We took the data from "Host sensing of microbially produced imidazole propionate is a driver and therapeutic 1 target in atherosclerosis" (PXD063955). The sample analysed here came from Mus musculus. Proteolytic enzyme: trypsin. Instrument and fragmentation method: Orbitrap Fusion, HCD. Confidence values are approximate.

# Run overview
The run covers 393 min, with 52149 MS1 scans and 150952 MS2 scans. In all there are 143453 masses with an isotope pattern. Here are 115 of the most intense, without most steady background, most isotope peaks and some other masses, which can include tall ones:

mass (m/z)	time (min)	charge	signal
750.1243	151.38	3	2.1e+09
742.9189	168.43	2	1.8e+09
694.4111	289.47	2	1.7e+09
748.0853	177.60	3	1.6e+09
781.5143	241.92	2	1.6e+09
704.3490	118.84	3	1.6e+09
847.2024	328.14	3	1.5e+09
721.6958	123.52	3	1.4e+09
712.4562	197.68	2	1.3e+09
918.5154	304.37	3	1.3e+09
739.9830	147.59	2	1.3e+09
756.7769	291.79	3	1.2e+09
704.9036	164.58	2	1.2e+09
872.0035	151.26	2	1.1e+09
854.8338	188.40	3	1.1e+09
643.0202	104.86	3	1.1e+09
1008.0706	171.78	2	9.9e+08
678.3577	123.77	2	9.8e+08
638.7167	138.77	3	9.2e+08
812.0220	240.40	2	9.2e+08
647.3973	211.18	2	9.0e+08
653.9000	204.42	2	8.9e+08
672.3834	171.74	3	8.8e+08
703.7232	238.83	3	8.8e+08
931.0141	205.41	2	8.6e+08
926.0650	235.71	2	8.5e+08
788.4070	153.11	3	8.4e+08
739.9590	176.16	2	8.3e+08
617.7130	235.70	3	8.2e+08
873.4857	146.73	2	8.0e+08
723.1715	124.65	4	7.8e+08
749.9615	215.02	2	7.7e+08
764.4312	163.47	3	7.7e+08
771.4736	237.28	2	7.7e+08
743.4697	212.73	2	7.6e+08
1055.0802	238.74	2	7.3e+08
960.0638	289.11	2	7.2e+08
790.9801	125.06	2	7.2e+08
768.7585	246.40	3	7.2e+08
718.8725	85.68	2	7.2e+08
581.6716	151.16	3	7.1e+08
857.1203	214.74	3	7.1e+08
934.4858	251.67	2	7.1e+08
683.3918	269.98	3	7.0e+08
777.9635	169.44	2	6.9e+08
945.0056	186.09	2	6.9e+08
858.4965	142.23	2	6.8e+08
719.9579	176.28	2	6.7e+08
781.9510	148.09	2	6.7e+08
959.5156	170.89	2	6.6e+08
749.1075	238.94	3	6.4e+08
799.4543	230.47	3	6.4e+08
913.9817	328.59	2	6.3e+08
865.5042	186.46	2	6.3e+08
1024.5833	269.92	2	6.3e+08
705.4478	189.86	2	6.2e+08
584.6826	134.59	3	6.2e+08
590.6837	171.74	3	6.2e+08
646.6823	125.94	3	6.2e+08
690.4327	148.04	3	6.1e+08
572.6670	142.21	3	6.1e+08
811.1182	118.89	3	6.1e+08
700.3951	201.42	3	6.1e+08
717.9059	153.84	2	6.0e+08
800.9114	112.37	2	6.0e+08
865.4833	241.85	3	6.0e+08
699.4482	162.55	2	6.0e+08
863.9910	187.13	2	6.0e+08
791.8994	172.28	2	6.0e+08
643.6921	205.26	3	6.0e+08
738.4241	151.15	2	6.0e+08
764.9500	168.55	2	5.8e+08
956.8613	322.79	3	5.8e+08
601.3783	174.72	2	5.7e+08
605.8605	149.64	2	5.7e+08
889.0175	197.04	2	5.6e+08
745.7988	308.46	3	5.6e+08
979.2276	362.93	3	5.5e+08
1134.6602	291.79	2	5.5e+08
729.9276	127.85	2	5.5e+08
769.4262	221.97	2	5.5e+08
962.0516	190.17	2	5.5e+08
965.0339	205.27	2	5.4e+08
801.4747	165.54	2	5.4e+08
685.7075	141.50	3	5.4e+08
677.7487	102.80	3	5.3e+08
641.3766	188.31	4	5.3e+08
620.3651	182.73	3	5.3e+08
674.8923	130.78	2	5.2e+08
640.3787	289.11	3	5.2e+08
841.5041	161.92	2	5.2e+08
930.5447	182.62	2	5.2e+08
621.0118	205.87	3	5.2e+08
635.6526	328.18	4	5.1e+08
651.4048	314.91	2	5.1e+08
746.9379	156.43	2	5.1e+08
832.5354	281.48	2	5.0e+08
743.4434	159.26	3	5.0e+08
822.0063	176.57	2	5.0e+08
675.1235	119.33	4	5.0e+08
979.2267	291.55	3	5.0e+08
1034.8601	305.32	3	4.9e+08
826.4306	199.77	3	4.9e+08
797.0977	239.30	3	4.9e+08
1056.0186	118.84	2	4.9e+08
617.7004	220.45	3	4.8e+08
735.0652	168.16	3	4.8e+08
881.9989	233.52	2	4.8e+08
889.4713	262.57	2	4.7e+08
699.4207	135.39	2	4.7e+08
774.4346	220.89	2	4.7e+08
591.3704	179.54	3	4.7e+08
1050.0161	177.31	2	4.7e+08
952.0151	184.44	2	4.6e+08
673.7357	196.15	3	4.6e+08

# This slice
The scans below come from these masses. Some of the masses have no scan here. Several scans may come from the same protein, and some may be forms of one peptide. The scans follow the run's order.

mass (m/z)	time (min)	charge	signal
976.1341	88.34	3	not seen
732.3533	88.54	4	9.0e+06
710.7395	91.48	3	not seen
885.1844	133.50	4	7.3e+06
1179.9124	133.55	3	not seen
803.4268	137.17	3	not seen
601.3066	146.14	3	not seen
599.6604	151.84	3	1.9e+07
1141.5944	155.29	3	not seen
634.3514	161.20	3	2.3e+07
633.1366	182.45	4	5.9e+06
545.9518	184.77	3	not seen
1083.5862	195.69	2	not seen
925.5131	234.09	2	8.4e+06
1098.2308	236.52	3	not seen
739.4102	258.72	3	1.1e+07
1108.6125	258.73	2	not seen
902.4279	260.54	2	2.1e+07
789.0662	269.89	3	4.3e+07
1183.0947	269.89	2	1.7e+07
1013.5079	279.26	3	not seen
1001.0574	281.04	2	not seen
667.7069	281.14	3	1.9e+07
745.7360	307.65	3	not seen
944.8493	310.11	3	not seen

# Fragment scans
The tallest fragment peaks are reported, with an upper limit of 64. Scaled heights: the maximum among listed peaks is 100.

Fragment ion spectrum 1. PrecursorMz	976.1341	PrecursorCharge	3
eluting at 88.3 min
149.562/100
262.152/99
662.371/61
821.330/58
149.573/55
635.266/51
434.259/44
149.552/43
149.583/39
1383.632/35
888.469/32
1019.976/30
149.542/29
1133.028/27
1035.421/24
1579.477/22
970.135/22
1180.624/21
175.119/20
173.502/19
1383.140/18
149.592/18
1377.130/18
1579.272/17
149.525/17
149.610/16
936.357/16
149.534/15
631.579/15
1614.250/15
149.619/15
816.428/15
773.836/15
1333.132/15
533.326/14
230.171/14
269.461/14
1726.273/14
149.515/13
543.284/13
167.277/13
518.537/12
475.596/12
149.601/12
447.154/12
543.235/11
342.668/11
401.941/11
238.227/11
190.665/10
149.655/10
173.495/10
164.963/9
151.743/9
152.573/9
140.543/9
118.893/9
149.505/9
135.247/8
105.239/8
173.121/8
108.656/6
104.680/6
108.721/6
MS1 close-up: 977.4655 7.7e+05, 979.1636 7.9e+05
Sequence: [TMTpro]-EVEPEPTEEK[TMTpro]DVDADEEDSR
P(correct): 99%
Assignments: 262.15 y2, 662.37 b3, 821.33 y7, 635.27 y5, 434.26 b1, 888.47 b5, 1019.98 y15²⁺, 1133.03 y17²⁺, 1035.42 y9, 970.14 precursor-H2O³⁺, 175.12 y1, 936.36 y8, 1333.13 b18²⁺, 533.33 b2

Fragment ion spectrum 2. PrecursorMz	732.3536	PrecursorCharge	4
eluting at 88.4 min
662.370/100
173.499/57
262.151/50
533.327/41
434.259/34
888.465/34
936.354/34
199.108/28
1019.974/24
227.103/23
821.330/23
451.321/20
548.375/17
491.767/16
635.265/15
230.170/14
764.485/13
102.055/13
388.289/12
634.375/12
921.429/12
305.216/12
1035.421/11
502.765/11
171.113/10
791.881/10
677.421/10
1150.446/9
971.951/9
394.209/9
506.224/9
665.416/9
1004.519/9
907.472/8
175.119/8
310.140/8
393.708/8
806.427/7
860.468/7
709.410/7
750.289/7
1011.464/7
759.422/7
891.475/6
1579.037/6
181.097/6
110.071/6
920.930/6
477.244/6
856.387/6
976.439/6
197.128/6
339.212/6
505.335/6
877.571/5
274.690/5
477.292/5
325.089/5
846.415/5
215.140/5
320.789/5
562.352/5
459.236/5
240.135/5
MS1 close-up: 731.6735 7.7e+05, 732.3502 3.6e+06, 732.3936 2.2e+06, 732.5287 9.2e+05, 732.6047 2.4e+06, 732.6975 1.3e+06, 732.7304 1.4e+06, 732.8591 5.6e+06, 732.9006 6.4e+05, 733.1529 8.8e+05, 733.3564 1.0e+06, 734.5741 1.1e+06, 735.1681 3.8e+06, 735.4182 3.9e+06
The same neutral mass as scan 1, in a different charge state and at about the same time. Recurring here: scan 1's b5, y1, y2, y5, y7, y8, y9 and y15²⁺.
Sequence: [TMTpro]-EVEPEPTEEK[TMTpro]DVDADEEDSR
P(correct): 99%
Assignments: 662.37 b3, 262.15 y2, 533.33 b2, 434.26 b1, 888.47 b5, 936.35 y8, 199.11 int PT, 1019.97 y15²⁺, 227.10 int EP, 821.33 y7, 635.27 y5, 102.06 imm E, 634.38 a3, 921.43 y13²⁺+i, 305.22 intact tag, 1035.42 y9, 171.11 int PT-CO, 791.88 y11²⁺, 1150.45 y10, 506.22 y4, 1004.52 int PTEEK[TMTpro]D, 175.12 y1, 806.43 int EEK[TMTpro]D, 860.47 a5, 750.29 y6, 1011.46 y15-NH3²⁺, 759.42 b4, 181.10 int PT-H2O, 920.93 y13²⁺, 505.34 a2, 562.35 int EK[TMTpro]

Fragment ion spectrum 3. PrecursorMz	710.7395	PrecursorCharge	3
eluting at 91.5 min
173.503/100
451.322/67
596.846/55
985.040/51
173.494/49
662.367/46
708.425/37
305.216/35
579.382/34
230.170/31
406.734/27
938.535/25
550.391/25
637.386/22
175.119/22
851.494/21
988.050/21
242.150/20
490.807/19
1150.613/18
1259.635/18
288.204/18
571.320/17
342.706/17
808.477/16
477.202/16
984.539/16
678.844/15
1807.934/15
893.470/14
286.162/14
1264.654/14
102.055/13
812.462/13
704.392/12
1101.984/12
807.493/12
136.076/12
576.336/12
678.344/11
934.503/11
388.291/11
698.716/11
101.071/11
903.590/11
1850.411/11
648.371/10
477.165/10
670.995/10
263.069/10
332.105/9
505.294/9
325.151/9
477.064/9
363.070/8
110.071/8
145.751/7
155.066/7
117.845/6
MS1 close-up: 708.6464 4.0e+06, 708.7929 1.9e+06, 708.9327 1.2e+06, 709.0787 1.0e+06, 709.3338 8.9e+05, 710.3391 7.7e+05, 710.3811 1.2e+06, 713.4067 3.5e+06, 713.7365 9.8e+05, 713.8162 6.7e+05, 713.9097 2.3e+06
Sequence: [TMTpro]-EK[TMTpro]NPDMVAGEK[TMTpro]
P(correct): 99%
Assignments: 451.32 y1, 596.85 b5²⁺, 662.37 b6²⁺, 708.43 y4, 305.22 intact tag, 938.54 y6, 637.39 y3, 490.81 b3²⁺, 1150.61 y8, 1264.65 y9, 102.06 imm E, 807.49 y5

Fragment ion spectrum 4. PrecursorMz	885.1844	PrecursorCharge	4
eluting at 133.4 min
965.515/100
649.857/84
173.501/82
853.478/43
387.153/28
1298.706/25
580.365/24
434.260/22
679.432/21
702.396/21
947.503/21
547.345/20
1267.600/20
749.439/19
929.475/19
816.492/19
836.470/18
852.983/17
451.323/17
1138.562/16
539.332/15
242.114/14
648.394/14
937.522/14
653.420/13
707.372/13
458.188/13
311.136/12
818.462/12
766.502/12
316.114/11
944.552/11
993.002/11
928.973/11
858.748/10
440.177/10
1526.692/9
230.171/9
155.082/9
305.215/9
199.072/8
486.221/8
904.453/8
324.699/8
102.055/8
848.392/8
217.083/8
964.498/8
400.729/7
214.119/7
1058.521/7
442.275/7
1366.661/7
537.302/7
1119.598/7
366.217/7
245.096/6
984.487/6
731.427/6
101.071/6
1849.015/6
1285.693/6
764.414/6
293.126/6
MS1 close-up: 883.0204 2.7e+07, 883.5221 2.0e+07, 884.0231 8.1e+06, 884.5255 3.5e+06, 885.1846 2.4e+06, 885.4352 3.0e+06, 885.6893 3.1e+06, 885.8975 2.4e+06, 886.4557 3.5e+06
Sequence: [TMTpro]-EITTSEPGSSEMGASDQLDPQEGAHVEK[TMTpro]
P(correct): 99%
Assignments: 965.52 b6, 649.86 y9²⁺, 1298.71 y9, 580.37 y2, 434.26 b1, 679.43 y3, 947.50 b6-H2O, 547.35 b2, 749.44 b4, 929.48 y14²⁺+i, 816.49 y4, 836.47 b5, 451.32 y1, 242.11 int PGS, 648.39 b3, 937.52 a6, 707.37 y10²⁺, 458.19 int PGSSE, 818.46 b5-H2O, 944.55 y6, 993.00 y16²⁺, 928.97 y14²⁺, 155.08 int PG, 305.22 intact tag, 199.07 int SE-H2O, 102.06 imm E, 217.08 int SE, 964.50 y15²⁺, 1058.52 y17²⁺, 537.30 y7²⁺, 1119.60 b8, 984.49 y16-NH3²⁺, 731.43 b4-H2O, 101.07 imm Q

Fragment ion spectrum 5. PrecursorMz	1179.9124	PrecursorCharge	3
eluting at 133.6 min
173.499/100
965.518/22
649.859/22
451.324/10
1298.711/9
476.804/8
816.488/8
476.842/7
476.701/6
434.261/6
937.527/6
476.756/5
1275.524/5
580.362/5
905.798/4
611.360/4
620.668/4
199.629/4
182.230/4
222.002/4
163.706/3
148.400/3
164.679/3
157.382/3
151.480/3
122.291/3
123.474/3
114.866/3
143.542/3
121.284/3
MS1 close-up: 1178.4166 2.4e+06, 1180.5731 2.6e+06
The same neutral mass as scan 4, in a different charge state and at about the same time. Recurring here: scan 4's b1, b6, y1, y2, y4, y9 and y9²⁺.
Sequence: [TMTpro]-EITTSEPGSSEMGASDQLDPQEGAHVEK[TMTpro]
P(correct): 60%
Other possibilities: other (prob. 40%)
Assignments: 965.52 b6, 649.86 y9²⁺, 451.32 y1, 1298.71 y9, 816.49 y4, 434.26 b1, 937.53 a6, 580.36 y2

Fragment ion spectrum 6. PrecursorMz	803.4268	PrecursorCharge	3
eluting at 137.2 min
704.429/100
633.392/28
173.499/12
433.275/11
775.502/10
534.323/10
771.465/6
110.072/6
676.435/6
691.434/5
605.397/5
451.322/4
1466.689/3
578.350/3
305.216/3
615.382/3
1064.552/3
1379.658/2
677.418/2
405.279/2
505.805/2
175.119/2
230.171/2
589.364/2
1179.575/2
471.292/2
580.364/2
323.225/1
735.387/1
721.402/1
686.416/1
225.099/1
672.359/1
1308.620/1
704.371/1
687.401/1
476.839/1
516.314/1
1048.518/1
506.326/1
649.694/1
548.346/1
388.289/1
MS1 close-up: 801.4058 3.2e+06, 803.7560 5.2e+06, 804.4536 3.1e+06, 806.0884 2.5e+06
Sequence: [TMTpro]-ATTLLHSAEDQNTYNVAVR isolated at M+1
P(correct): 90%
Assignments: 110.07 imm H, 691.43 b4, 1466.69 y13, 578.35 b3, 305.22 intact tag, 1064.55 y9, 1379.66 y12, 505.81 b7-H2O²⁺, 175.12 y1, 1179.58 y10, 471.29 b6²⁺, 721.40 y6, 672.36 b10²⁺, 1308.62 y11, 704.37 y6-NH3

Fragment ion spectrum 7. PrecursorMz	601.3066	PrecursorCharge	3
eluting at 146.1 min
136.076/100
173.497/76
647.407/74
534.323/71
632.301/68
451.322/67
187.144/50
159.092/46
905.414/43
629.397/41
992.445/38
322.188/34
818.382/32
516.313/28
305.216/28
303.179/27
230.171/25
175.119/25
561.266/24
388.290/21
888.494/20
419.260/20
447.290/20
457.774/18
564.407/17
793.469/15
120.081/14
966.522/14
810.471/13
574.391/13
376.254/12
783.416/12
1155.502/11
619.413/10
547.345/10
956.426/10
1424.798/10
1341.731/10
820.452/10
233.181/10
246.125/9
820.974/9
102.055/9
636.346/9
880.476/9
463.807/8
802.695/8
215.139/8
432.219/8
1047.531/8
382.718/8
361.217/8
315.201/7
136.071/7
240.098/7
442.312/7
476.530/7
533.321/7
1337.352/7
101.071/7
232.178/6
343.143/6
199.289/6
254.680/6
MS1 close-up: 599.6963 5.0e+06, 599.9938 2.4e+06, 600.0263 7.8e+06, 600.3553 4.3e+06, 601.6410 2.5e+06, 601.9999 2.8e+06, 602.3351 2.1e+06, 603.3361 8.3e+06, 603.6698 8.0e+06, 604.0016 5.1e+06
Sequence: [TMTpro]-AASIYSSWAEEQR
P(correct): 99%
Assignments: 136.08 imm Y, 647.41 b4, 534.32 b3, 632.30 y5, 159.09 imm W, 905.41 y7, 629.40 b4-H2O, 992.45 y8, 818.38 y6, 516.31 b3-H2O, 305.22 intact tag, 303.18 y2, 175.12 y1, 561.27 y4, 447.29 b2, 966.52 b7-H2O, 810.47 b5, 376.25 b1, 1155.50 y9, 619.41 a4, 102.06 imm E, 432.22 y3, 101.07 imm Q

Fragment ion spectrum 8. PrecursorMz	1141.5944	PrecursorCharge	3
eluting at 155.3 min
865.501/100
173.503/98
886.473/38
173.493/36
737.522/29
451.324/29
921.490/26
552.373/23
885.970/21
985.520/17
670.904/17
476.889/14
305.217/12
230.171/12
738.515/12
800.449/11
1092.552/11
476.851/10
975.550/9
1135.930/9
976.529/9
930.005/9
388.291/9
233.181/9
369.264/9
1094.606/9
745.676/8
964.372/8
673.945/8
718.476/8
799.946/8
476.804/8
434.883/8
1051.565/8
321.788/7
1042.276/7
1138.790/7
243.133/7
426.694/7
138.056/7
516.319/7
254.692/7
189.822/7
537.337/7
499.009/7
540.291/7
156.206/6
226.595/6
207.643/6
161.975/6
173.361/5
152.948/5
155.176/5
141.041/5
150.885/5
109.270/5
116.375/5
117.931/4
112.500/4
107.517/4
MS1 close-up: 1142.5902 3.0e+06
Sequence: [TMTpro]-K[TMTpro]PFMLDEEGDAQTEETQPSETK[TMTpro]
P(correct): 90%
Assignments: 865.50 y5, 886.47 b10²⁺+i, 737.52 b1, 451.32 y1, 921.49 b11²⁺, 552.37 y2, 885.97 b10²⁺, 985.52 b12²⁺, 670.90 b6²⁺, 305.22 intact tag, 800.45 b8²⁺+i, 975.55 y6-H2O, 976.53 y6-NH3, 369.26 b1²⁺, 1094.61 y7, 799.95 b8²⁺

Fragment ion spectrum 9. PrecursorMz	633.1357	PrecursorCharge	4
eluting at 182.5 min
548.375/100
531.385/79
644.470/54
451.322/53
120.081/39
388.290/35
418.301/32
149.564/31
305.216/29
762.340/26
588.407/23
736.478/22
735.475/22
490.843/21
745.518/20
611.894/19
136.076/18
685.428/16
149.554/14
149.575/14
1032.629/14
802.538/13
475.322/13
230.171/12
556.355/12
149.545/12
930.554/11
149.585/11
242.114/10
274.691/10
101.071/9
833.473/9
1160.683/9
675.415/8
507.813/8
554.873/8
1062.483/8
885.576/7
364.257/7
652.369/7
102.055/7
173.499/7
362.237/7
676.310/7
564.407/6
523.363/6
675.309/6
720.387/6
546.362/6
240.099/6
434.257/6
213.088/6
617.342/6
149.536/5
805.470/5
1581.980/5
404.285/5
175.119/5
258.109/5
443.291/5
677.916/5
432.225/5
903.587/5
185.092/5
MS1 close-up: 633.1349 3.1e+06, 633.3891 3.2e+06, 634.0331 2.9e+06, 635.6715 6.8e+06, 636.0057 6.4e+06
Sequence: [TMTpro]-LLITGTEQFNQK[TMTpro]PK[TMTpro]
P(correct): 99%
Assignments: 548.38 y2, 531.39 b2, 644.47 b3, 451.32 y1, 120.08 imm F, 418.30 b1, 305.22 intact tag, 490.84 y3²⁺, 745.52 b4, 611.89 y5²⁺, 685.43 y6²⁺, 1032.63 b7, 802.54 b5, 274.69 y2²⁺, 101.07 imm Q, 1160.68 b8, 675.42 int NQK[TMTpro], 554.87 y4²⁺, 885.58 b6-H2O, 102.06 imm E, 546.36 y4-NH3²⁺, 240.10 int EQ-H2O, 805.47 y8-NH3²⁺, 258.11 int EQ, 903.59 b6

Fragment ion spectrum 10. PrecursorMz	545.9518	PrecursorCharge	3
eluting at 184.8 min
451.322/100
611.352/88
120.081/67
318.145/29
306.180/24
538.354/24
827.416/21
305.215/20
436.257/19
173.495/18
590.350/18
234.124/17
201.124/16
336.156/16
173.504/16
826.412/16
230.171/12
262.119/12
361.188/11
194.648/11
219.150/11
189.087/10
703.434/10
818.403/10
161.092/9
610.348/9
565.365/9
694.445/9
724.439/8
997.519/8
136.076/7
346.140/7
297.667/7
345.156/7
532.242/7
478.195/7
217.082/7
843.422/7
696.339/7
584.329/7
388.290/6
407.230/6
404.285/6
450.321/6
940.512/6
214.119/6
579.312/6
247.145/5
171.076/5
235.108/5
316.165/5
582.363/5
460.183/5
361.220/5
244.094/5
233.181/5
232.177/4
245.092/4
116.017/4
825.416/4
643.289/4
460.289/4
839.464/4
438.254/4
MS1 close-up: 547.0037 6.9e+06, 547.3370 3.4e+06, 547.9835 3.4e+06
Sequence: TSFVNFTDIC[Carbamidomethyl]K[TMTpro]
P(correct): 99%
Assignments: 451.32 y1, 611.35 y2, 120.08 imm F, 318.15 b3-H2O, 306.18 y2²⁺, 305.22 intact tag, 234.12 int NF-CO, 336.16 b3, 262.12 int NF, 361.19 int FVN, 219.15 int FV-CO, 189.09 b2, 161.09 a2, 724.44 y3, 297.67 y2-NH3²⁺, 532.24 b5-NH3, 478.20 int NFTD, 217.08 int TD, 696.34 b6, 940.51 y5, 214.12 int VN, 247.15 int FV, 171.08 b2-H2O, 235.11 int SF, 839.46 y4

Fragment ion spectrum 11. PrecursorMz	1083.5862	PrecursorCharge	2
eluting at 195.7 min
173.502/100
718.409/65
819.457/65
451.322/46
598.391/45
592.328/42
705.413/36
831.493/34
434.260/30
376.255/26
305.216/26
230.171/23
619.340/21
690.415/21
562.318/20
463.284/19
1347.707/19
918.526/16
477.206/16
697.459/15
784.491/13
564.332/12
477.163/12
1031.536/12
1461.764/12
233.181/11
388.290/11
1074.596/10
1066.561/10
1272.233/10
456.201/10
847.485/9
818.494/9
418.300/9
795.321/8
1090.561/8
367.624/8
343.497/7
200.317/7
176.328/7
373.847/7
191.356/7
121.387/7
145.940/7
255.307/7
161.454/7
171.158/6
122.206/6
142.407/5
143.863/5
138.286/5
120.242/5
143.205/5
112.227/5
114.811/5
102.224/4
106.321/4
Sequence: [TMTpro]-ASELNPDSTYSVFK[TMTpro]
P(correct): 99%
Assignments: 819.46 b5, 451.32 y1, 598.39 y2, 592.33 b3, 705.41 b4, 376.26 b1, 305.22 intact tag, 463.28 b2, 1347.71 y9, 697.46 y3, 784.49 y4, 564.33 a3, 1031.54 b7, 1461.76 y10

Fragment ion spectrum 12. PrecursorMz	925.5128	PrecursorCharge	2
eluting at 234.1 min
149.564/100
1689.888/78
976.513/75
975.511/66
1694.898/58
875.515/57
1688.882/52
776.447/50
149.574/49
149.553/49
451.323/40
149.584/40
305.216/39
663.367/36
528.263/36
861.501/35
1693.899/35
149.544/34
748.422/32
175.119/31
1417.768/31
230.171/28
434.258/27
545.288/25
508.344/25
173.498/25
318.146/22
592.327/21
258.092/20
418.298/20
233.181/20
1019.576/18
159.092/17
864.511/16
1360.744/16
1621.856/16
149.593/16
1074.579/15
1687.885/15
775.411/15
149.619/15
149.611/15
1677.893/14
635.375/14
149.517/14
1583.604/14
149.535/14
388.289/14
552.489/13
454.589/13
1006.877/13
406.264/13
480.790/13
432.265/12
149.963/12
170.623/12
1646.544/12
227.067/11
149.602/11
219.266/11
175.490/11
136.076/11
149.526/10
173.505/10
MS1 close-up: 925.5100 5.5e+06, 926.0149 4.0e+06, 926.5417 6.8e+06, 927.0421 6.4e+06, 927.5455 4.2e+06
Sequence: [TMTpro]-EGTALVPYGLPC[Carbamidomethyl]IR
P(correct): 99%
Assignments: 976.51 y8+i, 975.51 y8, 875.52 b6, 776.45 b5, 305.22 intact tag, 663.37 b4, 528.26 y4-NH3, 175.12 y1, 434.26 b1, 545.29 y4, 318.15 int PYG, 592.33 b3, 1074.58 y9, 406.26 a1, 136.08 imm Y

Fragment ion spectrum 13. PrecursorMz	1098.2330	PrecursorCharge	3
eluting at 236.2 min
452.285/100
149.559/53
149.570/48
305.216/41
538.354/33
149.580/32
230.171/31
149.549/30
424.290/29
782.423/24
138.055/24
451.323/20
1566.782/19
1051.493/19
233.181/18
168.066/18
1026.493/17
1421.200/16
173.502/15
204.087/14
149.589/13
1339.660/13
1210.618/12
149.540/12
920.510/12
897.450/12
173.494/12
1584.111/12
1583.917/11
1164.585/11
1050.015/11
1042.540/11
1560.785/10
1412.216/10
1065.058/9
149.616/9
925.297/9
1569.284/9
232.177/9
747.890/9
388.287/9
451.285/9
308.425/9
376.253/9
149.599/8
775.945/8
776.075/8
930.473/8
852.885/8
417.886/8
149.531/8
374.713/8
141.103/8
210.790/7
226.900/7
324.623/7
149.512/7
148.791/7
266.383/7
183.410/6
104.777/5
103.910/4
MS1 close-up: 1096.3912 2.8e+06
Sequence: [TMTpro]-FPEEDEILEK[TMTpro]DEALEDEDSK[TMTpro]
P(correct): 99%
Assignments: 452.29 b1, 305.22 intact tag, 538.35 y2, 424.29 a1, 782.42 y4, 451.32 y1, 1051.49 b6, 1026.49 y6, 1421.20 y19²⁺, 1339.66 y9, 1210.62 y8, 897.45 y5, 1164.59 b7, 1412.22 y19-H2O²⁺, 1065.06 y13²⁺

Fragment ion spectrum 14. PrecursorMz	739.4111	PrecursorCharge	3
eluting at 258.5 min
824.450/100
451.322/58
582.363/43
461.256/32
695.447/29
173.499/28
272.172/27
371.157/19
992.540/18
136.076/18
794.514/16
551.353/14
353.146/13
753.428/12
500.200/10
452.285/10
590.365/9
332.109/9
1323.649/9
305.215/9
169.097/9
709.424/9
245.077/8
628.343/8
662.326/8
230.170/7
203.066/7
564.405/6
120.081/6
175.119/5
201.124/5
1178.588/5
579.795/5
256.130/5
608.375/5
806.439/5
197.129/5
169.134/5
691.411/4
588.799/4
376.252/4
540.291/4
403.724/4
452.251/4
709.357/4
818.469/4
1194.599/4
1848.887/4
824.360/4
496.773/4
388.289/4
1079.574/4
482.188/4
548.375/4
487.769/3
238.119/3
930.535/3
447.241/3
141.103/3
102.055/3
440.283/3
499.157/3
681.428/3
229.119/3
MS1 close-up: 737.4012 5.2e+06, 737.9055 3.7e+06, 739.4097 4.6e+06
Sequence: [TMTpro]-FVGTDPASDEVVLMK[TMTpro]
P(correct): 99%
Assignments: 824.45 b5, 451.32 y1, 582.36 y2, 695.45 y3, 371.16 int GTDP, 992.54 b7, 794.51 y4, 551.35 b2, 500.20 int PASDE, 452.29 b1, 590.37 b3-H2O, 332.11 int SDE, 1323.65 b10, 305.22 intact tag, 169.10 int PA, 709.42 b4, 245.08 int DE, 203.07 int SD, 120.08 imm F, 201.12 int EV-CO, 256.13 int PAS, 608.38 b3, 806.44 b5-H2O, 691.41 b4-H2O, 1194.60 b9, 1079.57 b8, 238.12 int PAS-H2O, 141.10 int PA-CO, 102.06 imm E, 681.43 a4, 229.12 int EV

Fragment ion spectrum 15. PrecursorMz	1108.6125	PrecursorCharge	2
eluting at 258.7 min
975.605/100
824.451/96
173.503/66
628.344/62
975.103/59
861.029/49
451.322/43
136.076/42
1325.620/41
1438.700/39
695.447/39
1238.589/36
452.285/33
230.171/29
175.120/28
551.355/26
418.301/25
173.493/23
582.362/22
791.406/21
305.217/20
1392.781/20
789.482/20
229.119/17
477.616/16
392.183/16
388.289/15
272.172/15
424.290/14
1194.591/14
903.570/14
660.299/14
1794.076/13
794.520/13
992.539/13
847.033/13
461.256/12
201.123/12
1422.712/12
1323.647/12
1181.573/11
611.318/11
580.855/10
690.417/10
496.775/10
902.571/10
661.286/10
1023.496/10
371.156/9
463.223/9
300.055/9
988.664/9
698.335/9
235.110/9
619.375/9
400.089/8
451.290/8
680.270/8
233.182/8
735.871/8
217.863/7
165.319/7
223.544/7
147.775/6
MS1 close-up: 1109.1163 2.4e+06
The same neutral mass as scan 14, in a different charge state and at about the same time. The peaks in common include scan 14's b5, b7, b9, b10, y1, y2, y3 and y4.
Sequence: [TMTpro]-FVGTDPASDEVVLMK[TMTpro]
P(correct): 99%
Assignments: 824.45 b5, 451.32 y1, 695.45 y3, 452.29 b1, 551.36 b2, 582.36 y2, 305.22 intact tag, 1392.78 y10, 424.29 a1, 1194.59 b9, 794.52 y4, 992.54 b7, 1422.71 b11, 1323.65 b10, 371.16 int GTDP

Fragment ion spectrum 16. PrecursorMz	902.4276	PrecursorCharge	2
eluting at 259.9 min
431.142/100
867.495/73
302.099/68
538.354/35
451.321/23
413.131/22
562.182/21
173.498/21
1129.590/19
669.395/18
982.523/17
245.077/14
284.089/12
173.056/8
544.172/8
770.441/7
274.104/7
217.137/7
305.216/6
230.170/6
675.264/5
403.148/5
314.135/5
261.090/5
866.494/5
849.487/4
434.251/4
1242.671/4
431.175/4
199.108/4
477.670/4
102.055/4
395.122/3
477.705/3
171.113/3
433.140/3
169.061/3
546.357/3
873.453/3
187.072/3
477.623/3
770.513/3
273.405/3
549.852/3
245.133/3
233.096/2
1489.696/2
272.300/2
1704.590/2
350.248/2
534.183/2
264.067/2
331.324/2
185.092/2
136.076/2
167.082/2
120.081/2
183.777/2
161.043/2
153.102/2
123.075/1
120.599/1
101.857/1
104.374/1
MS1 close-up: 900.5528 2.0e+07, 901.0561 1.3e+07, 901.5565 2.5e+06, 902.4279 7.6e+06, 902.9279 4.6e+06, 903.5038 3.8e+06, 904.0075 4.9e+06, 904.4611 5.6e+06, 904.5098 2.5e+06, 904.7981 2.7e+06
Sequence: [Acetyl]-SGDEMIFDPTMSK[TMTpro]
P(correct): 99%
Assignments: 431.14 b4, 867.50 y5, 302.10 b3, 538.35 y2, 451.32 y1, 413.13 b4-H2O, 562.18 b5, 1129.59 y7, 669.40 y3, 982.52 y6, 245.08 int DE, 284.09 b3-H2O, 173.06 int GD, 544.17 b5-H2O, 770.44 y4, 274.10 a3, 217.14 int MI-CO, 305.22 intact tag, 675.26 b6, 403.15 a4, 314.14 int DPT, 261.09 int EM, 849.49 y5-H2O, 1242.67 y8, 199.11 int PT, 102.06 a1, 171.11 int PT-CO, 433.14 int GDEM, 169.06 b2-H2O, 187.07 b2, 245.13 int MI, 233.10 int TM, 120.08 imm F

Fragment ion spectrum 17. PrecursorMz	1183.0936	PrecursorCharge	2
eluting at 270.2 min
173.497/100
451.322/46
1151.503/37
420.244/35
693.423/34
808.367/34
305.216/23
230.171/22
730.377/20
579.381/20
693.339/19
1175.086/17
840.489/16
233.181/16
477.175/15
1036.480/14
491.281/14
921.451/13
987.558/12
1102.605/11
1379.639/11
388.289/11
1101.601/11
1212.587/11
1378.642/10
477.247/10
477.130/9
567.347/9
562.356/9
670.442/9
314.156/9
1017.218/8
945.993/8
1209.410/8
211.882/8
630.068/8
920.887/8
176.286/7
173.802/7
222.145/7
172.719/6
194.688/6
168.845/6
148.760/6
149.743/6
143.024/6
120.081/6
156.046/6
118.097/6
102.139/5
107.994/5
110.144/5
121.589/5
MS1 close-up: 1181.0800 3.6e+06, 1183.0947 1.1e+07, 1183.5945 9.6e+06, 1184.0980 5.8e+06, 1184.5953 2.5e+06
Sequence: [TMTpro]-DASDDLDDLNFFNQK[TMTpro]
P(correct): 99%
Assignments: 451.32 y1, 1151.50 b8, 420.24 b1, 693.42 y3, 808.37 b5, 305.22 intact tag, 579.38 y2, 693.34 b4, 840.49 y4, 1036.48 b7, 491.28 b2, 921.45 b6, 987.56 y5, 1102.61 y6+i, 1379.64 b10+i, 1101.60 y6, 1378.64 b10, 562.36 y2-NH3, 120.08 imm F

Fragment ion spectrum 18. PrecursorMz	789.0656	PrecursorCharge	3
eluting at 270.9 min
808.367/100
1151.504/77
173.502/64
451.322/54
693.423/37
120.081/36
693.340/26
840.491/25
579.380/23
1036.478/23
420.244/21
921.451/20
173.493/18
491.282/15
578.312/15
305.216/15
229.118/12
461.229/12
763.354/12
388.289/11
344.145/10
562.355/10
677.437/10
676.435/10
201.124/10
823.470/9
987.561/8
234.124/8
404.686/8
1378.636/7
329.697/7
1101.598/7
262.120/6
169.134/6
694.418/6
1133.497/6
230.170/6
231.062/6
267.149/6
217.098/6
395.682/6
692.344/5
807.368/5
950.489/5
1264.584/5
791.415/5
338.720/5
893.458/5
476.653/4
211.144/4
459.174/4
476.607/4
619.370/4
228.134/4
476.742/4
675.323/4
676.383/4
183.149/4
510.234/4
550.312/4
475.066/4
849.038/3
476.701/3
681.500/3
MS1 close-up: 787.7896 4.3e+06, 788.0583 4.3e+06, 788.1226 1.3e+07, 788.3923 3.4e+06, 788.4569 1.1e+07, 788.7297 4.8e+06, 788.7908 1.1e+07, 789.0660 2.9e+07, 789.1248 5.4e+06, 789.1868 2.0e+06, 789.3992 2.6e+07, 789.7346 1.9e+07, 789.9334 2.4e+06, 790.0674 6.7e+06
The same neutral mass as scan 17, at another charge. The peaks in common include that scan's b8, b10, y1, y2, y3, y4, y5 and y6.
Sequence: [TMTpro]-DASDDLDDLNFFNQK[TMTpro]
P(correct): 99%
Assignments: 808.37 b5, 1151.50 b8, 451.32 y1, 693.42 y3, 120.08 imm F, 693.34 b4, 840.49 y4, 579.38 y2, 1036.48 b7, 420.24 b1, 921.45 b6, 491.28 b2, 578.31 b3, 305.22 intact tag, 229.12 int DL, 344.15 int DDL, 562.36 y2-NH3, 201.12 int DL-CO, 823.47 y4-NH3, 987.56 y5, 234.12 int NF-CO, 1378.64 b10, 1101.60 y6, 262.12 int NF, 1133.50 b8-H2O, 231.06 int DD, 1264.58 b9, 893.46 a6, 459.17 int DDLD, 228.13 int LN, 675.32 b4-H2O, 550.31 a3

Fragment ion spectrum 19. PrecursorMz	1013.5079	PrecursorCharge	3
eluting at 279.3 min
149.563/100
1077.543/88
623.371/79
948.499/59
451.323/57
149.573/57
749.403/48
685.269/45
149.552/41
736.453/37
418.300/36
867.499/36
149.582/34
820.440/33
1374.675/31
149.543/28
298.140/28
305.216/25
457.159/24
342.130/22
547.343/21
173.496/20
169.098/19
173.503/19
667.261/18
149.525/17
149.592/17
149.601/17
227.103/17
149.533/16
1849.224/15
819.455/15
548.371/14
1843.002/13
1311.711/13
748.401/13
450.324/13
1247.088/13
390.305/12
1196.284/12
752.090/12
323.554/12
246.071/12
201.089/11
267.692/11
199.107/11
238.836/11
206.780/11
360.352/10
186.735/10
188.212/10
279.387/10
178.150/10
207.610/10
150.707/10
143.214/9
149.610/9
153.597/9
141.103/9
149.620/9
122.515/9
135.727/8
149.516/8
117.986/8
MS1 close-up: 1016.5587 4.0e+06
Sequence: [TMTpro]-IESDAQEPAEPEDDLDIMLGN[Deamidated]K[TMTpro]
P(correct): 98%
Assignments: 1077.54 b7, 623.37 y3, 948.50 b6, 451.32 y1, 749.40 b4, 685.27 int PEDDLD, 736.45 y4, 418.30 b1, 867.50 y5, 820.44 b5, 1374.68 b10, 298.14 int EPA, 305.22 intact tag, 457.16 int PEDD, 342.13 int PED, 547.34 b2, 390.31 a1

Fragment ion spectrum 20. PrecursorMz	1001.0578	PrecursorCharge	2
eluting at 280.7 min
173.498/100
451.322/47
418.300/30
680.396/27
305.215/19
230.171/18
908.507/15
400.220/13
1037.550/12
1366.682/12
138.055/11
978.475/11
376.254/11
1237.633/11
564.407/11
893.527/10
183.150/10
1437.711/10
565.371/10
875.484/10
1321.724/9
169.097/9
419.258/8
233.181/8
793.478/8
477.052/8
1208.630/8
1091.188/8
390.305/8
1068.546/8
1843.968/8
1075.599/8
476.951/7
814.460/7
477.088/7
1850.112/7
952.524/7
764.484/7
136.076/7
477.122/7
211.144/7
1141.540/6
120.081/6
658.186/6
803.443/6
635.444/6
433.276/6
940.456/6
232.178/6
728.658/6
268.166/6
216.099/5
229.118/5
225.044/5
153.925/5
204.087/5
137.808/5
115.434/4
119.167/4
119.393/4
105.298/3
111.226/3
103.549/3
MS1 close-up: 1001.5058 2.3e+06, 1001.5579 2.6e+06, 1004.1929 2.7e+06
Sequence: [TMTpro]-IFDIDEAEEAIK[TMTpro]
P(correct): 99%
Assignments: 451.32 y1, 418.30 b1, 680.40 b3, 305.22 intact tag, 908.51 b5, 1037.55 b6, 1366.68 b9, 1237.63 b8, 564.41 y2, 893.53 y5, 1437.71 b10, 565.37 b2, 1321.72 y9, 793.48 b4, 1208.63 y8, 390.31 a1, 1075.60 y7-H2O, 764.48 y4, 120.08 imm F, 635.44 y3

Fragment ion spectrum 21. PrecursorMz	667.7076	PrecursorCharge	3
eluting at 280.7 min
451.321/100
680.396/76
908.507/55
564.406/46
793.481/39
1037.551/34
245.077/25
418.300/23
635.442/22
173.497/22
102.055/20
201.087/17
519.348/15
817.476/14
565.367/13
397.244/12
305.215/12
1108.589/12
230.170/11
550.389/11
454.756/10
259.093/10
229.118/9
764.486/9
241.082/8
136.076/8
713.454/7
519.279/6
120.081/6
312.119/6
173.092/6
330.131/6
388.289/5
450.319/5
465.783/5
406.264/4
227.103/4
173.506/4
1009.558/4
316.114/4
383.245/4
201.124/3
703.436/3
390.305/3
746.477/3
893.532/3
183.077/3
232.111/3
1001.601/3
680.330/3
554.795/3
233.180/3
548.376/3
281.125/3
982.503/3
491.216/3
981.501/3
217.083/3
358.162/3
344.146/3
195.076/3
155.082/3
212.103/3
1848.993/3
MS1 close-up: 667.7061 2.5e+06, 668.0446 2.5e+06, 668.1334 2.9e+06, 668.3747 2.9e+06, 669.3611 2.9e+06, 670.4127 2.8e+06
Same neutral mass as scan 20, in a different charge state and at about the same time. Recurring here: scan 20's b4, b5, b6, y1, y2, y3, y4 and y5.
Sequence: [TMTpro]-IFDIDEAEEAIK[TMTpro]
P(correct): 99%
Assignments: 451.32 y1, 680.40 b3, 908.51 b5, 564.41 y2, 793.48 b4, 1037.55 b6, 245.08 int DE, 418.30 b1, 635.44 y3, 102.06 imm E, 201.09 int EA, 565.37 b2, 305.22 intact tag, 1108.59 b7, 259.09 int EE, 229.12 int DI, 764.49 y4, 241.08 int EE-H2O, 120.08 imm F, 312.12 int EAE-H2O, 173.09 int EA-CO, 330.13 int EAE, 1009.56 a6, 316.11 int DEA, 201.12 int DI-CO, 390.31 a1, 746.48 y4-H2O, 893.53 y5, 183.08 int EA-H2O, 491.22 int FDID, 217.08 int DE-CO, 358.16 int IDE, 344.15 int DID

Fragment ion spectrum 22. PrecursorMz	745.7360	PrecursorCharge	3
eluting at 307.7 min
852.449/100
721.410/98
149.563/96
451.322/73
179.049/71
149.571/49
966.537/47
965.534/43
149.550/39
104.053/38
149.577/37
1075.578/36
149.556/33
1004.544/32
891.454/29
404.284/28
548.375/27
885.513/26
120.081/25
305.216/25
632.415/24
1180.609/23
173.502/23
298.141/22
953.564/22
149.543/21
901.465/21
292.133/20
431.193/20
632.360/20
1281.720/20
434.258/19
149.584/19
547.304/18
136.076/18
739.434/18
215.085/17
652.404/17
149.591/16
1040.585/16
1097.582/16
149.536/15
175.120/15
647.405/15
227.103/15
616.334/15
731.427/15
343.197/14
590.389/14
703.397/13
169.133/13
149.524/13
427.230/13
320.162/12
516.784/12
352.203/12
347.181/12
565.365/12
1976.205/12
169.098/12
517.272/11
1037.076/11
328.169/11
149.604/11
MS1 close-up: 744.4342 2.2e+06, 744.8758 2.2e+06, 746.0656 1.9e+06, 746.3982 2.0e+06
Sequence: [TMTpro]-EPTAESLQALC[Carbamidomethyl]ALGLAMR
P(correct): 99%
Assignments: 104.05 imm M, 1075.58 y10, 1004.54 y9, 891.45 y8, 305.22 intact tag, 901.47 y17²⁺, 632.36 b3, 434.26 b1, 547.30 y5, 175.12 y1, 731.43 y7, 703.40 b4

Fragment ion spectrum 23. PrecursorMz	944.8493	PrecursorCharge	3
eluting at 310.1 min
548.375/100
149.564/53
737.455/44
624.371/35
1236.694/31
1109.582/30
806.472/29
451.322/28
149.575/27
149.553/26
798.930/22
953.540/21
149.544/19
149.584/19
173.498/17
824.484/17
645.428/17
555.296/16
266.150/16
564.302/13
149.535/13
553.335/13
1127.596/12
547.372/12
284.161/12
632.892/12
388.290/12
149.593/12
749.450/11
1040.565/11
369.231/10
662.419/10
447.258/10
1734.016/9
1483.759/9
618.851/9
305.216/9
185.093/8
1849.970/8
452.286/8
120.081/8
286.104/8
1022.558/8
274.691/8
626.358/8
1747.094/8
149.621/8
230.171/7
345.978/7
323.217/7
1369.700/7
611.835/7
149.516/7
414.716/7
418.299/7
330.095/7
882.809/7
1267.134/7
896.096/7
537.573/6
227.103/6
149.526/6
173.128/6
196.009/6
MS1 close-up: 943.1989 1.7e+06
Sequence: [TMTpro]-FTALSSESIENLPSVFGSNPK[TMTpro]
P(correct): 99%
Assignments: 548.38 y2, 737.46 b4, 624.37 b3, 1236.69 y9, 1109.58 b8-H2O, 806.47 y5, 451.32 y1, 953.54 y6, 824.48 b5, 266.15 int PSV-H2O, 553.34 b2, 1127.60 b8, 284.16 int PSV, 749.45 y4, 1040.57 b7, 662.42 y3, 1483.76 b11, 618.85 y9²⁺, 305.22 intact tag, 185.09 int PS, 452.29 b1, 120.08 imm F, 1022.56 b7-H2O, 274.69 y2²⁺

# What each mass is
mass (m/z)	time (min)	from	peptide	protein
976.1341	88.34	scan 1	[TMTpro]-EVEPEPTEEK[TMTpro]DVDADEEDSR	Eif2s2
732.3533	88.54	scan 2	[TMTpro]-EVEPEPTEEK[TMTpro]DVDADEEDSR	Eif2s2
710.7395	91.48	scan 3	[TMTpro]-EK[TMTpro]NPDMVAGEK[TMTpro]	Eif2s2
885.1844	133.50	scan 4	[TMTpro]-EITTSEPGSSEMGASDQLDPQEGAHVEK[TMTpro]	Gbf1
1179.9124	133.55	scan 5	[TMTpro]-EITTSEPGSSEMGASDQLDPQEGAHVEK[TMTpro] (uncertain)	Gbf1, if the peptide is right
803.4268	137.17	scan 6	[TMTpro]-ATTLLHSAEDQNTYNVAVR isolated at M+1	Skic3
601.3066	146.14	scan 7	[TMTpro]-AASIYSSWAEEQR	Gbf1
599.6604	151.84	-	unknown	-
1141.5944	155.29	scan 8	[TMTpro]-K[TMTpro]PFMLDEEGDAQTEETQPSETK[TMTpro]	Eif2s2
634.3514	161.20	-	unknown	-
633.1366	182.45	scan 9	[TMTpro]-LLITGTEQFNQK[TMTpro]PK[TMTpro]	Gbf1
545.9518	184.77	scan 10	TSFVNFTDIC[Carbamidomethyl]K[TMTpro]	Eif2s2
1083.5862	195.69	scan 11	[TMTpro]-ASELNPDSTYSVFK[TMTpro]	Skic3
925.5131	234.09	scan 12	[TMTpro]-EGTALVPYGLPC[Carbamidomethyl]IR	Gbf1
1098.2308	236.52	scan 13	[TMTpro]-FPEEDEILEK[TMTpro]DEALEDEDSK[TMTpro]	Eif2s2
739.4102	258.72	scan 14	[TMTpro]-FVGTDPASDEVVLMK[TMTpro]	Gbf1
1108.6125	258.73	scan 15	[TMTpro]-FVGTDPASDEVVLMK[TMTpro]	Gbf1
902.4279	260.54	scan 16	[Acetyl]-SGDEMIFDPTMSK[TMTpro]	Eif2s2
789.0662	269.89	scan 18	[TMTpro]-DASDDLDDLNFFNQK[TMTpro]	Eif2s2
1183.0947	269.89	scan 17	[TMTpro]-DASDDLDDLNFFNQK[TMTpro]	Eif2s2
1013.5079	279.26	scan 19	[TMTpro]-IESDAQEPAEPEDDLDIMLGN[Deamidated]K[TMTpro]	Eif2s2
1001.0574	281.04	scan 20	[TMTpro]-IFDIDEAEEAIK[TMTpro]	Eif2s2
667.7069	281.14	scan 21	[TMTpro]-IFDIDEAEEAIK[TMTpro]	Eif2s2
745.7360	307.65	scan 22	[TMTpro]-EPTAESLQALC[Carbamidomethyl]ALGLAMR	Skic3
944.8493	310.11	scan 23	[TMTpro]-FTALSSESIENLPSVFGSNPK[TMTpro]	Gbf1

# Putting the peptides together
- Scans 1, 2, 3, 8, 10, 13, 16, 17, 18, 19, 20 and 21: 9 peptides of Eukaryotic translation initiation factor 2 subunit 2 (Eif2s2, Q99L45). These scans cover residues 2-14, 21-62, 65-79, 88-99, 103-124, 133-152, 187-197 and 215-225 of its 331 residues.
- Scans 4, 7, 9, 12, 14, 15 and 23: 6 peptides of Golgi-specific brefeldin A-resistance guanine nucleotide exchange factor 1 (Gbf1, Q6DFZ1). These scans cover residues 121-135, 317-344, 392-405, 702-715, 984-1004 and 1511-1523 of its 1861 residues. Scan 5 may belong here too.
- Scans 6, 11 and 22: 3 peptides of Superkiller complex protein 3 (Skic3, F8VPK0). These scans cover residues 624-637, 1006-1024 and 1119-1136 of its 1563 residues.